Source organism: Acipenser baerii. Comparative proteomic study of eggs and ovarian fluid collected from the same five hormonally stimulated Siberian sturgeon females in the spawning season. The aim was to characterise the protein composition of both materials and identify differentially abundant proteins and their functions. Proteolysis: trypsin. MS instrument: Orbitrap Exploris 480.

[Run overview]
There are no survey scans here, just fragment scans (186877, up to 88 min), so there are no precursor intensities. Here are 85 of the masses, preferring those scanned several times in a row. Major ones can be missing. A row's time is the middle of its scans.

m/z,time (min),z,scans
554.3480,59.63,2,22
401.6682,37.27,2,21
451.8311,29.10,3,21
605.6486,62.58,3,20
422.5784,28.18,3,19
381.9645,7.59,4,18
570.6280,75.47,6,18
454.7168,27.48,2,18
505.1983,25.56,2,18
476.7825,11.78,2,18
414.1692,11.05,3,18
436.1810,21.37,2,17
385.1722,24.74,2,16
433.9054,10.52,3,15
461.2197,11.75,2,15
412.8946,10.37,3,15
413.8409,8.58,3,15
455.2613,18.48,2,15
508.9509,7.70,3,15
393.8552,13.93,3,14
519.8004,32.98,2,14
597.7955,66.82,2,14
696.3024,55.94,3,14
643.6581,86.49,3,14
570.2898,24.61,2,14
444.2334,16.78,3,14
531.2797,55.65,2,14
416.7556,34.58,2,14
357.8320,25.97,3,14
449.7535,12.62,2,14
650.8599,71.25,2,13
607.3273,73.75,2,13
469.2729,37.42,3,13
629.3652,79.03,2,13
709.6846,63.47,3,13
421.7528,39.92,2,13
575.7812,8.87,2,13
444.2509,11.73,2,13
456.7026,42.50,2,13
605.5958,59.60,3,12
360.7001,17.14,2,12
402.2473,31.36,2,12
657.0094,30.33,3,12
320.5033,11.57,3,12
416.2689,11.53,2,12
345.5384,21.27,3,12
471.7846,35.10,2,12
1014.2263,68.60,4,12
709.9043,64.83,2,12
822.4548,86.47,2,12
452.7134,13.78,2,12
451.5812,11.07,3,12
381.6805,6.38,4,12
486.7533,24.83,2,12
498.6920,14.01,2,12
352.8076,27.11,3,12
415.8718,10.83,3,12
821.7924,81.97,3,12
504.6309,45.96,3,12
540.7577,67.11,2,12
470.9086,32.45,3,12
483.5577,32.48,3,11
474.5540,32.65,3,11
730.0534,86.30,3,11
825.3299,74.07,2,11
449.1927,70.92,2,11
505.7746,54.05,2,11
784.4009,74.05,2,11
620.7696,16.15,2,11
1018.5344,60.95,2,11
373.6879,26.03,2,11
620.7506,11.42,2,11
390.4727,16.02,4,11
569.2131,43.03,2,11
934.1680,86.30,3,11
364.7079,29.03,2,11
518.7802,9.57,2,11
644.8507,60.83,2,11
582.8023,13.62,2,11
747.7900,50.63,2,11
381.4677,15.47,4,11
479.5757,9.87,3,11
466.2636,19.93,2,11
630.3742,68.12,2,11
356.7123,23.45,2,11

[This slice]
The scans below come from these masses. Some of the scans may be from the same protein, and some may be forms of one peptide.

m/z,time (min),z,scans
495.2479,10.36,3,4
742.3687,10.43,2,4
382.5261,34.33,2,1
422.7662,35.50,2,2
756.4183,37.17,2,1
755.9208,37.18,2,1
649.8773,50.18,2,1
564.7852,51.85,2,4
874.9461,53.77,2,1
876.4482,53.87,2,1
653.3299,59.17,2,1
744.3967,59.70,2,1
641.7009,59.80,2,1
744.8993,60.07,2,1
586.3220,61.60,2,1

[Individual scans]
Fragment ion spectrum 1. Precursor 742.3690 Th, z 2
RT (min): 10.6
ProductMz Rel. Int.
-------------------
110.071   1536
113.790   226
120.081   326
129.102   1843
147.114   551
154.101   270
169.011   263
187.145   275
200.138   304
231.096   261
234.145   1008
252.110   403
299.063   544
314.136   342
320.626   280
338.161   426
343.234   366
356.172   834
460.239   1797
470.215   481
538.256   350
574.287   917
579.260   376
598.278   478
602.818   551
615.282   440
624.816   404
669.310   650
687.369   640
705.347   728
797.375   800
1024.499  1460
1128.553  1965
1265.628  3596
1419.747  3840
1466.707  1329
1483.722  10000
Fragment matches: H immonium (110.071), F immonium (120.081), y1-H2O (129.102), y1 (147.114), y2 (234.145), int(HN) (252.110), int(PES) (314.136), b3-H2O (338.161), b3 (356.172), y4 (460.239), b4 (470.215), y5 (574.287), b5 (598.278), b6 (669.310), y6 (687.369), b7 (797.375), b9 (1024.499), y10 (1128.553), y11 (1265.628)
Peptide matches:
1. AFHNQAQINPESK (0.99)
Protein: T-complex protein 1 subunit alpha (TCP1, A0AAD8DDX7, Acipenser oxyrinchus)

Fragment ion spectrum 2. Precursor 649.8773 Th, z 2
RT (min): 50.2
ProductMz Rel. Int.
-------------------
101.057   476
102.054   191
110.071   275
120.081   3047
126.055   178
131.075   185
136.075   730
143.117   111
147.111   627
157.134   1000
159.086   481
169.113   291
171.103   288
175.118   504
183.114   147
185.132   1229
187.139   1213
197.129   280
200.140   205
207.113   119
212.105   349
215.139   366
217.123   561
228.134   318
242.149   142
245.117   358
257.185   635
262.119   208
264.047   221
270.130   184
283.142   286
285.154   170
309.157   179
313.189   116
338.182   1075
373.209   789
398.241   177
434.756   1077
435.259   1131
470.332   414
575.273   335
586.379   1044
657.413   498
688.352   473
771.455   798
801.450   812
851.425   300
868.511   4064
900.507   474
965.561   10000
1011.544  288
Fragment matches: E immonium (102.054), a2 (143.117), y1 (147.111), y3 (373.209), b4 (398.241), y5 (575.273), y6 (688.352), y8 (900.507), y9-NH3 (1011.544)
Peptide matches:
1. LGVQVLISDPEK via the M+1 peak (0.80)
Protein: T-complex protein 1 subunit alpha (TCP1, A0AAD8DDX7, Acipenser oxyrinchus), if the peptide is right

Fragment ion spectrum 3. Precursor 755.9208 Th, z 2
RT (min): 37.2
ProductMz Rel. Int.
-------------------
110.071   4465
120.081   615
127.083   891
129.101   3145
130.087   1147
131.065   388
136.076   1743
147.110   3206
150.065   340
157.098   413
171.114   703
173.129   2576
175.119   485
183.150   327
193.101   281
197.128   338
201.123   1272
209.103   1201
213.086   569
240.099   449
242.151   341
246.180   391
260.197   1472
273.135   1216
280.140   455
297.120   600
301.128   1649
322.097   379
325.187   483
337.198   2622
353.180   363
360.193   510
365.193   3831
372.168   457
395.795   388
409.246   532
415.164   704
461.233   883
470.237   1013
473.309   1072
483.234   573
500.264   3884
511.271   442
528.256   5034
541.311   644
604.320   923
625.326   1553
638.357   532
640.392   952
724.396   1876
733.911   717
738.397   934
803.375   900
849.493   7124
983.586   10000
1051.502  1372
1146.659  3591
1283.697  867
Fragment matches: H immonium (110.071), a2 (129.101), y1-NH3 (130.087), Y immonium (136.076), y1 (147.110), b2 (157.098), int(VA) (171.114), int(AH) (209.103), y2 (260.197), int(HY-CO) (273.135), int(HY) (301.128), int(PIN) (325.187), a4 (337.198), b4 (365.193), int(AHY) (372.168), b9-H2O^2 (461.233), b9^2 (470.237), y4 (473.309), a5 (500.264), b5 (528.256), int(PINSVN) (625.326), b7 (738.397), y9 (983.586), y10 (1146.659), y11 (1283.697)
Peptide matches:
1. GVAHYPINSVNVLK (0.99)
Protein: T-complex protein 1 subunit alpha (TCP1, A0AAD8DDX7, Acipenser oxyrinchus)

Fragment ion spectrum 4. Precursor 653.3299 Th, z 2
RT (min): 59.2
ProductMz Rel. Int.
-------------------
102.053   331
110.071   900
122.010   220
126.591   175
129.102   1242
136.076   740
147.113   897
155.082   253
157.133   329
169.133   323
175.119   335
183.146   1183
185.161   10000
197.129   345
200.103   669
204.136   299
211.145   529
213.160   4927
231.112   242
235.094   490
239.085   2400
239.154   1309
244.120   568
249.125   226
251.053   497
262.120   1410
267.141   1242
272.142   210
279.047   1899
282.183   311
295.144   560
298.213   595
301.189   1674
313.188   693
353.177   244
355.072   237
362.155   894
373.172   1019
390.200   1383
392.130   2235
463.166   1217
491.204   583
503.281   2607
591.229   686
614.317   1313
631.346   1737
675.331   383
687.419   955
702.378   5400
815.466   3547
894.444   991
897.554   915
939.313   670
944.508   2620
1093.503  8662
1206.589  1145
Fragment matches: y1-H2O (129.102), y1 (147.113), int(AQ) (200.103), b2 (213.160), int(C[Methylthio]E-CO) (251.053), int(C[Methylthio]E) (279.047), int(LAQ) (313.188), b3 (362.155), y3-NH3 (373.172), y3 (390.200), int(LC[Methylthio]E) (392.130), int(C[Methylthio]ELA) (463.166), b4 (491.204), y4 (503.281), y5-NH3 (614.317), y5 (631.346), b6 (675.331), y6 (702.378), y7 (815.466), y8 (944.508), y9 (1093.503), y10 (1206.589)
Peptide matches:
1. VLC[Methylthio]ELAQLQDK (0.99)
Protein: T-complex protein 1 subunit alpha (TCP1, A0AAD8DDX7, Acipenser oxyrinchus)

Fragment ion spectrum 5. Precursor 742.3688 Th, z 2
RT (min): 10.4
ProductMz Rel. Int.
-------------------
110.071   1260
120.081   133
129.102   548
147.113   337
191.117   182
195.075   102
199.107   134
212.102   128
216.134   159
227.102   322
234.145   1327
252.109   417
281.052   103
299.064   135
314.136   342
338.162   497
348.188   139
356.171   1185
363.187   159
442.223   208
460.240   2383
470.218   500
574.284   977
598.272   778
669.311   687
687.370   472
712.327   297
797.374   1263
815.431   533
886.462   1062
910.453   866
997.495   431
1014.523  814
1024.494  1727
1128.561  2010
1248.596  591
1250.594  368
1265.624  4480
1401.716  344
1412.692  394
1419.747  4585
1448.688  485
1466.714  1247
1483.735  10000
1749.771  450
The same precursor as scan 1 and at about the same time. Shared peaks include that scan's b9, y1, y2, y4, y5, y6, y10 and y11.
Fragment matches: H immonium (110.071), F immonium (120.081), y1-H2O (129.102), y1 (147.113), a2 (191.117), int(PE-CO) (199.107), int(NP) (212.102), y2-H2O (216.134), int(PE) (227.102), y2 (234.145), int(HN) (252.109), int(PES) (314.136), b3-H2O (338.162), b3 (356.171), y3 (363.187), a4 (442.223), y4 (460.240), b4 (470.218), y5 (574.284), b5 (598.272), b6 (669.311), y6 (687.370), b7 (797.374), y7 (815.431), y8 (886.462), b8 (910.453), y9-NH3 (997.495), y9 (1014.523), b9 (1024.494), y10 (1128.561), y11-NH3 (1248.596), b11 (1250.594), y11 (1265.624), y12 (1412.692), prec (1483.735)
Peptide matches:
1. AFHNQAQINPESK (0.99)
Protein: T-complex protein 1 subunit alpha (TCP1, A0AAD8DDX7, Acipenser oxyrinchus)

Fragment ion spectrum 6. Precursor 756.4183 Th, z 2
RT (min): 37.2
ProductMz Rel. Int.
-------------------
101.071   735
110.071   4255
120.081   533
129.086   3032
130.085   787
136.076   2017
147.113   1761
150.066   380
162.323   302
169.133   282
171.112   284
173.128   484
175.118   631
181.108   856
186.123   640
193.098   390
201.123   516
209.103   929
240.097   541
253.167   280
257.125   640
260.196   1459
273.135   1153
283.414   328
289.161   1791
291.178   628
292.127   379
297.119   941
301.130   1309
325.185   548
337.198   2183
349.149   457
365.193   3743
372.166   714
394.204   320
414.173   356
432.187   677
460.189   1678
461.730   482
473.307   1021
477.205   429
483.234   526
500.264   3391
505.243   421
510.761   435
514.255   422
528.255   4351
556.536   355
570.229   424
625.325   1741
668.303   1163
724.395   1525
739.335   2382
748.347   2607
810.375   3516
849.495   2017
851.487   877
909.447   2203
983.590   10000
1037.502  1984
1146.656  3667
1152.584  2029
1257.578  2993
Fragment matches: H immonium (110.071), y1-NH3 (130.085), Y immonium (136.076), y1 (147.113), int(VA) (171.112), int(AH-CO) (181.108), int(AH) (209.103), y2 (260.196), int(HY-CO) (273.135), int(HY) (301.130), int(PIN) (325.185), a4 (337.198), b4 (365.193), int(AHY) (372.166), b9-NH3^2 (461.730), y4 (473.307), a5 (500.264), b10-H2O^2 (510.761), b5 (528.255), y9 (983.590), y10 (1146.656), b11 (1152.584)
Peptide matches:
1. GVAHYPINSVNVLK via the M+1 peak (0.60)
Protein: T-complex protein 1 subunit alpha (TCP1, A0AAD8DDX7, Acipenser oxyrinchus), if the peptide is right

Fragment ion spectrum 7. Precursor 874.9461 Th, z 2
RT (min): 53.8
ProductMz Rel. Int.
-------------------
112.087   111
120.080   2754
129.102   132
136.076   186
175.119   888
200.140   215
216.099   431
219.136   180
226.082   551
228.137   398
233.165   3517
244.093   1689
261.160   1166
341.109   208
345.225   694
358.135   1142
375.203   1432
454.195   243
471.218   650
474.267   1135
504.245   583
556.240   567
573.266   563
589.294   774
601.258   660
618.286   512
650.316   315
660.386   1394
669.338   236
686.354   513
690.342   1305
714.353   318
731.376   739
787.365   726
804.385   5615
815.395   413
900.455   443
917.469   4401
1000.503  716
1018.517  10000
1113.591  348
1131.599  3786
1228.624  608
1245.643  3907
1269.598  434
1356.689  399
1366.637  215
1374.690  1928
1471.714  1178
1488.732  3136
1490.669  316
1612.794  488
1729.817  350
Fragment matches: R-NH3 immonium (112.087), F immonium (120.080), y1 (175.119), int(IN-CO) (200.140), int(NT) (216.099), int(NE-H2O) (226.082), int(IN) (228.137), a2 (233.165), int(NE) (244.093), b2 (261.160), y3 (345.225), int(NEN) (358.135), b3 (375.203), int(INEN) (471.218), y4 (474.267), b4 (504.245), y5 (589.294), b5-NH3 (601.258), b5 (618.286), y6 (690.342), b6-NH3 (714.353), b6 (731.376), y7-NH3 (787.365), y7 (804.385), b7-NH3 (815.395), y8 (917.469), y9-H2O (1000.503), y9 (1018.517), y10-H2O (1113.591), y10 (1131.599), y11-NH3 (1228.624), y11 (1245.643), y12 (1374.690), y13-NH3 (1471.714), y13 (1488.732)
Peptide matches:
1. FINENLTINTDELGR (0.99)
Protein: T-complex protein 1 subunit alpha (TCP1, A0AAD8DDX7, Acipenser oxyrinchus)

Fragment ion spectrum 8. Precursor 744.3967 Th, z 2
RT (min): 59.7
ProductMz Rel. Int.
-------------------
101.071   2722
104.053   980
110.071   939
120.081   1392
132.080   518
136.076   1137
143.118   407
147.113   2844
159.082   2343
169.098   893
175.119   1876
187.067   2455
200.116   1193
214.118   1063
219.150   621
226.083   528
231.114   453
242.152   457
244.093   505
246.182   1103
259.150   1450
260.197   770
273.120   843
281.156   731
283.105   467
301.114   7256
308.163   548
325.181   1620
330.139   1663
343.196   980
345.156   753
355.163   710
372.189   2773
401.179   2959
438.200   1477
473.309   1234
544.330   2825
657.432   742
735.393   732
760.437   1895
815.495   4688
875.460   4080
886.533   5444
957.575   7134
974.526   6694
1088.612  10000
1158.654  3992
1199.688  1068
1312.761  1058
Fragment matches: M immonium (104.053), y1 (147.113), int(NV) (214.118), int(EN-H2O) (226.083), int(EN) (244.093), y2 (246.182), a3 (273.120), b3-H2O (283.105), b3 (301.114), int(AASI) (343.196), y4 (473.309), y6 (657.432), prec-H2O^2 (735.393), y8 (815.495), y9 (886.533), y10 (957.575), y11 (1088.612)
Peptide matches:
1. GENVMAAASIANIVK (0.99)
Protein: T-complex protein 1 subunit alpha (TCP1, A0AAD8DDX7, Acipenser oxyrinchus)

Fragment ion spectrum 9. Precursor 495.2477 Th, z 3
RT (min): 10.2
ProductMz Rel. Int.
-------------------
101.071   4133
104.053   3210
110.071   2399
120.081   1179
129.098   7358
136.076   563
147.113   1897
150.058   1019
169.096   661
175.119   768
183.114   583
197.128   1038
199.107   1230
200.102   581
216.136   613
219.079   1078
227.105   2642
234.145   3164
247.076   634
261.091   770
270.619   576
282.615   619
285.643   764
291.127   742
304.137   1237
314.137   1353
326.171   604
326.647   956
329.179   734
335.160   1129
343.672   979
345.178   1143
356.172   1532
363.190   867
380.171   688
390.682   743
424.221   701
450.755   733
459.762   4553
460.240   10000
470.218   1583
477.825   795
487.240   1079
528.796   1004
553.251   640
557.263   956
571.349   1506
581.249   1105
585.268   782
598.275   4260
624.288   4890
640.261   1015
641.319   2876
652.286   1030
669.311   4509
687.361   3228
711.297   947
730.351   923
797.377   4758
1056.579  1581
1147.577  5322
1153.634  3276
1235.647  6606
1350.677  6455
Same neutral mass as scan 5, in a different charge state and at about the same time. Shared peaks include that scan's b5, b6, b7, y1, y2, y3, y4 and y6.
Fragment matches: Q immonium (101.071), H immonium (110.071), F immonium (120.081), y1 (147.113), y2-H2O (216.136), y2 (234.145), b5-NH3^2 (291.127), int(PES) (314.137), b6-NH3^2 (326.647), b6^2 (335.160), y3-H2O (345.178), b3 (356.172), y3 (363.190), int(HNQ) (380.171), b7-NH3^2 (390.682), y4 (460.240), b4 (470.218), y5-NH3 (557.263), b5-NH3 (581.249), b5 (598.275), a6 (641.319), b6-NH3 (652.286), b6 (669.311), y6 (687.361), b7 (797.377)
Peptide matches:
1. AFHNQAQINPESK (0.99)
Protein: T-complex protein 1 subunit alpha (TCP1, A0AAD8DDX7, Acipenser oxyrinchus)

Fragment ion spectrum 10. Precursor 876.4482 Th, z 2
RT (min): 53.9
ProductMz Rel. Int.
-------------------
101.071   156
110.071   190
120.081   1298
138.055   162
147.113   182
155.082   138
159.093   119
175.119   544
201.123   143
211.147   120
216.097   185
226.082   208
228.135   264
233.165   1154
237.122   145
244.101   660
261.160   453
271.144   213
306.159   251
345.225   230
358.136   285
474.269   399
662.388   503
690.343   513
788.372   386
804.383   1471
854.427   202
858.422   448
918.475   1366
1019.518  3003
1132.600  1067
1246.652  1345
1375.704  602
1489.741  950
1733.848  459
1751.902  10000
Fragment matches: F immonium (120.081), y1 (175.119), a2 (233.165), b2 (261.160), y3 (345.225), int(NEN) (358.136), y4 (474.269), y6 (690.343), y7 (804.383)
Peptide matches:
1. FINENLTINTDELGR via the M+3 peak (0.80)
2. FINENLTIN[Deamidated]TDELGR via the M+2 peak (0.05)
Protein: T-complex protein 1 subunit alpha (TCP1, A0AAD8DDX7, Acipenser oxyrinchus)

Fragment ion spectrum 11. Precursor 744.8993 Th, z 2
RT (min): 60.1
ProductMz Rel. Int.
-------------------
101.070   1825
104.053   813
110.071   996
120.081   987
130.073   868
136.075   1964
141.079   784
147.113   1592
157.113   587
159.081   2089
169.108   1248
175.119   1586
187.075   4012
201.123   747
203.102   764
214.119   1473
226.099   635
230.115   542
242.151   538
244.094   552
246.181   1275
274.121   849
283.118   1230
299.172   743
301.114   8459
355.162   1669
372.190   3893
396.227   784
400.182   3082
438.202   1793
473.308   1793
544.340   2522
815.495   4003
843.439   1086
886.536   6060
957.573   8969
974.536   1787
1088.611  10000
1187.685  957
Fragment matches: M immonium (104.053), y1 (147.113), int(SI) (201.123), int(NV) (214.119), int(AAS) (230.115), int(EN) (244.094), y2 (246.181), int(MAA) (274.121), int(IAN) (299.172), b3 (301.114), a4 (372.190), b4 (400.182), y4 (473.308), y5 (544.340), y8 (815.495), y9 (886.536), y10 (957.573), y11 (1088.611), y12 (1187.685)
Peptide matches:
1. GENVMAAASIANIVK via the M+1 peak (0.99)
Protein: T-complex protein 1 subunit alpha (TCP1, A0AAD8DDX7, Acipenser oxyrinchus)

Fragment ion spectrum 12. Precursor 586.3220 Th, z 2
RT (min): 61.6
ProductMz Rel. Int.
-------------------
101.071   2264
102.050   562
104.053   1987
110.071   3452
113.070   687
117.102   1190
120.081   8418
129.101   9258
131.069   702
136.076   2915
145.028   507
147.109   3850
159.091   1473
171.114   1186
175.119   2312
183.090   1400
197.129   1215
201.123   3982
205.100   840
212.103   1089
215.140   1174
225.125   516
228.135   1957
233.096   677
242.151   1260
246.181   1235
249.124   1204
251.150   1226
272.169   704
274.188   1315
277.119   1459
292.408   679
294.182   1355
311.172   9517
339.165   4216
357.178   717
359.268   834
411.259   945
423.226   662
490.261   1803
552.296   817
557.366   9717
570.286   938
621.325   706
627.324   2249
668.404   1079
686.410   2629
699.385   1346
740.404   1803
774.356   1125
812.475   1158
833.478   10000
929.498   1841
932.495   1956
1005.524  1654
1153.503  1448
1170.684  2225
Fragment matches: Q immonium (101.071), F immonium (120.081), y1-H2O (129.101), a3 (212.103), int(AGV) (228.135), y2 (246.181), a4 (311.172), b4 (339.165), y3 (359.268), int(PTLV) (411.259), y5 (557.366), y6-H2O (668.404), y6 (686.410), y7 (833.478)
Peptide matches:
1. [Gln->pyro-Glu]-QAGVFEPTLVK (0.99)
Protein: T-complex protein 1 subunit alpha (TCP1, A0AAD8DDX7, Acipenser oxyrinchus)

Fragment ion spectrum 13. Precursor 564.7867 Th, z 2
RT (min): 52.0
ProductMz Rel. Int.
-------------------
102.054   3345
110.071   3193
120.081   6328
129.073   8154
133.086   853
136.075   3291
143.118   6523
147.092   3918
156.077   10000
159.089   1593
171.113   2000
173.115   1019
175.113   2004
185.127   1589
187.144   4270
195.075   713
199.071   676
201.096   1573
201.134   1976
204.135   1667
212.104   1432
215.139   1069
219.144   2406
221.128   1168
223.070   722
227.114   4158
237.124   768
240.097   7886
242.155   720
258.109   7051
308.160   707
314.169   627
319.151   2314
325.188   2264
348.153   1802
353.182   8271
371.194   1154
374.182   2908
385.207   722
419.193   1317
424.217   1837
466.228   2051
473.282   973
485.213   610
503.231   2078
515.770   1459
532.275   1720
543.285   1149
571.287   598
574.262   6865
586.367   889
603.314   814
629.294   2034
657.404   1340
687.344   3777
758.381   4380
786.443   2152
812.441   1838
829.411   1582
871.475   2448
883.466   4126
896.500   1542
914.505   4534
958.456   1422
Fragment matches: a1 (102.054), H immonium (110.071), F immonium (120.081), y1 (156.077), int(LA) (185.127), y2 (227.114), b2-H2O (240.097), b2 (258.109), int(IAE) (314.169), int(AEF) (348.153), b3-H2O (353.182), b3 (371.194), y3 (374.182), int(AIAE) (385.207), int(AEFA) (419.193), b4-H2O (424.217), y4-H2O (485.213), y4 (503.231), y5 (574.262), y6 (687.344), y7 (758.381), y8 (871.475)
Peptide matches:
1. EQLAIAEFAH (0.99)
Protein: T-complex protein 1 subunit alpha (TCP1, A0AAD8DDX7, Acipenser oxyrinchus)

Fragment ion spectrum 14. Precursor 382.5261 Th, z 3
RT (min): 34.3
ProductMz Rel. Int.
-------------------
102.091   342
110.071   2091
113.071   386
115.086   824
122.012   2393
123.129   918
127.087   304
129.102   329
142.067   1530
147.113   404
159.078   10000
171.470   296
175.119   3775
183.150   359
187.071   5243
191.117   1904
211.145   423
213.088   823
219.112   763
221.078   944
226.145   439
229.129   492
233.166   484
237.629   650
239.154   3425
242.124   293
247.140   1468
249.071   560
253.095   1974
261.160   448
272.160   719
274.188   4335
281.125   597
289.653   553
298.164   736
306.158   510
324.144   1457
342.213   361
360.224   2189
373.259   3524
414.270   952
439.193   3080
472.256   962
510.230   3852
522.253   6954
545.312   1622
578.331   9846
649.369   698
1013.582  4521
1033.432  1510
Fragment matches: H immonium (110.071), y1 (175.119), y2 (274.188), b3-H2O (306.158), y3 (373.259), b4 (439.193), b5 (510.230), y4 (522.253)
Peptide matches:
1. SVHDALC[Methylthio]VVR via the M+1 peak (0.99)
Protein: T-complex protein 1 subunit alpha (TCP1, A0AAD8DDX7, Acipenser oxyrinchus)

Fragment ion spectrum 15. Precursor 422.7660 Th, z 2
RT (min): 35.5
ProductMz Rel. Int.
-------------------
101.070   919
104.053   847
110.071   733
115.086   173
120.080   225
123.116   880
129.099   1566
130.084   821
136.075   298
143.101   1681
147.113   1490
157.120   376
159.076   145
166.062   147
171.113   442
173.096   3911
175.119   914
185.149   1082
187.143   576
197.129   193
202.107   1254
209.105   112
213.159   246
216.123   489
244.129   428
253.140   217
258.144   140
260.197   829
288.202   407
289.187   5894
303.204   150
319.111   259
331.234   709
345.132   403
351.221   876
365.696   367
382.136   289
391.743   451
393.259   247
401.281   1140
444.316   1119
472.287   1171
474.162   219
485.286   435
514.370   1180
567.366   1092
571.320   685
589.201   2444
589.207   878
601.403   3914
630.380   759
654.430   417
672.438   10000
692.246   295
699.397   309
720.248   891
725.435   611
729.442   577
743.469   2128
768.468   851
Fragment matches: y1 (175.119), b3 (244.129), y2 (288.202), y3 (401.281), y4 (514.370), y5 (601.403), y6-H2O (654.430), y6 (672.438), y7 (743.469)
Peptide matches:
1. TAASLILR (0.99)
Protein: T-complex protein 1 subunit alpha (TCP1, A0AAD8DDX7, Acipenser oxyrinchus)

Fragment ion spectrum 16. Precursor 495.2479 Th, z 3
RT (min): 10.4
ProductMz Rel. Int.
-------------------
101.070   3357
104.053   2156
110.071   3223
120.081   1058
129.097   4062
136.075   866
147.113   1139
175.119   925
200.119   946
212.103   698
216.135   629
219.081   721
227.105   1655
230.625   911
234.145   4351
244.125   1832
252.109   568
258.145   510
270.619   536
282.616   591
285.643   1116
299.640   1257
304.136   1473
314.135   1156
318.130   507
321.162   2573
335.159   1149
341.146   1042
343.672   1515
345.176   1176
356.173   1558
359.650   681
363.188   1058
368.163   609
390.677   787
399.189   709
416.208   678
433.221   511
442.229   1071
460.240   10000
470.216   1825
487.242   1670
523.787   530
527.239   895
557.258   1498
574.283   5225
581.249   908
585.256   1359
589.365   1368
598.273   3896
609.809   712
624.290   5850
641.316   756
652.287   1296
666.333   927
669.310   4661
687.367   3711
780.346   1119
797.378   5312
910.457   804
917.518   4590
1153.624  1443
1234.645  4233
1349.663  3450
Same precursor as scan 9 and at about the same time. Recurring here: that scan's b5, b6, b6^2, y1, y2, y3, y4 and y6.
Fragment matches: Q immonium (101.070), H immonium (110.071), F immonium (120.081), y1 (147.113), int(NP) (212.103), y2-H2O (216.135), int(PE) (227.105), y4^2 (230.625), y2 (234.145), int(HN) (252.109), b5^2 (299.640), int(PES) (314.135), b6^2 (335.159), int(NPE) (341.146), y3-H2O (345.176), b3 (356.173), y3 (363.188), b7-NH3^2 (390.677), b7^2 (399.189), y4-H2O (442.229), y4 (460.240), b4 (470.216), int(FHNQ) (527.239), y5-NH3 (557.258), y5 (574.283), b5-NH3 (581.249), b5 (598.273), a6 (641.316), b6-NH3 (652.287), b6 (669.310), y6 (687.367), b7-NH3 (780.346), b8 (910.457)
Peptide matches:
1. AFHNQAQINPESK (0.99)
Protein: T-complex protein 1 subunit alpha (TCP1, A0AAD8DDX7, Acipenser oxyrinchus)

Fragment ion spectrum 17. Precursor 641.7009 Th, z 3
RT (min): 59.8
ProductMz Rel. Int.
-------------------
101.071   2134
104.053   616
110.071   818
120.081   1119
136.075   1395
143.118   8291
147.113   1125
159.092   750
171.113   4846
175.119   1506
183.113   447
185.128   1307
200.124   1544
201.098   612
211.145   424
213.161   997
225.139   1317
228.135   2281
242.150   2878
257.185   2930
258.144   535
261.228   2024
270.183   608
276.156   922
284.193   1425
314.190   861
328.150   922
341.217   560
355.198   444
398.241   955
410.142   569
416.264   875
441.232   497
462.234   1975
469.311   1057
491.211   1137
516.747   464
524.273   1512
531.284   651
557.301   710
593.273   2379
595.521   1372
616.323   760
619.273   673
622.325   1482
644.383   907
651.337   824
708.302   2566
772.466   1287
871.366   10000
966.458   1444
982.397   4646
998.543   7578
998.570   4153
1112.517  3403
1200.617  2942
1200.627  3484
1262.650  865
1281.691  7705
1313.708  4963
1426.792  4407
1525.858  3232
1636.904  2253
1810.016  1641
Fragment matches: Q immonium (101.071), a2 (143.118), b2 (171.113), y1 (175.119), y3-NH3^2 (200.124), b3 (270.183), int(QVL) (341.217), int(PEK) (355.198), b4 (398.241), y3 (416.264), y4 (531.284), y9^2 (557.301), y5 (644.383), y6 (772.466), y8 (998.570), y10 (1200.627), y11 (1313.708), y12 (1426.792), y13 (1525.858), y14-NH3 (1636.904), y16 (1810.016)
Peptide matches:
1. LGVQVLISDPEKLDQIR (0.99)
Protein: T-complex protein 1 subunit alpha (TCP1, A0AAD8DDX7, Acipenser oxyrinchus)

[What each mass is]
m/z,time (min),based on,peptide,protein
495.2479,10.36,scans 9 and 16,AFHNQAQINPESK,TCP1
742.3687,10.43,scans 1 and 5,AFHNQAQINPESK,TCP1
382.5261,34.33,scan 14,SVHDALC[Methylthio]VVR via the M+1 peak,TCP1
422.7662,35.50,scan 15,TAASLILR,TCP1
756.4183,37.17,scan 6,GVAHYPINSVNVLK via the M+1 peak (uncertain),"TCP1, if the peptide is right"
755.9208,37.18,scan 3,GVAHYPINSVNVLK,TCP1
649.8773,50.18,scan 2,LGVQVLISDPEK via the M+1 peak (uncertain),"TCP1, if the peptide is right"
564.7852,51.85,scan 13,EQLAIAEFAH,TCP1
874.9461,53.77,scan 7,FINENLTINTDELGR,TCP1
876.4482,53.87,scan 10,FINENLTINTDELGR via the M+3 peak (uncertain),TCP1
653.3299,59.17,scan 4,VLC[Methylthio]ELAQLQDK,TCP1
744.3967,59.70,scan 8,GENVMAAASIANIVK,TCP1
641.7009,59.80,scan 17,LGVQVLISDPEKLDQIR,TCP1
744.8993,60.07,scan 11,GENVMAAASIANIVK via the M+1 peak,TCP1
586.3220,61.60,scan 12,[Gln->pyro-Glu]-QAGVFEPTLVK,TCP1

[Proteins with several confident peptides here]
- Scans 1, 3, 4, 5, 7, 8, 9, 10, 11, 12, 13, 14, 15, 16 and 17: 10 peptides of T-complex protein 1 subunit alpha (TCP1, A0AAD8DDX7, Acipenser oxyrinchus). These scans cover residues 23-37, 78-88, 135-149, 190-203, 252-268, 375-382, 395-404, 438-447, 473-485 and 504-514 of its 559 residues. Scans 2 and 6 may belong here too.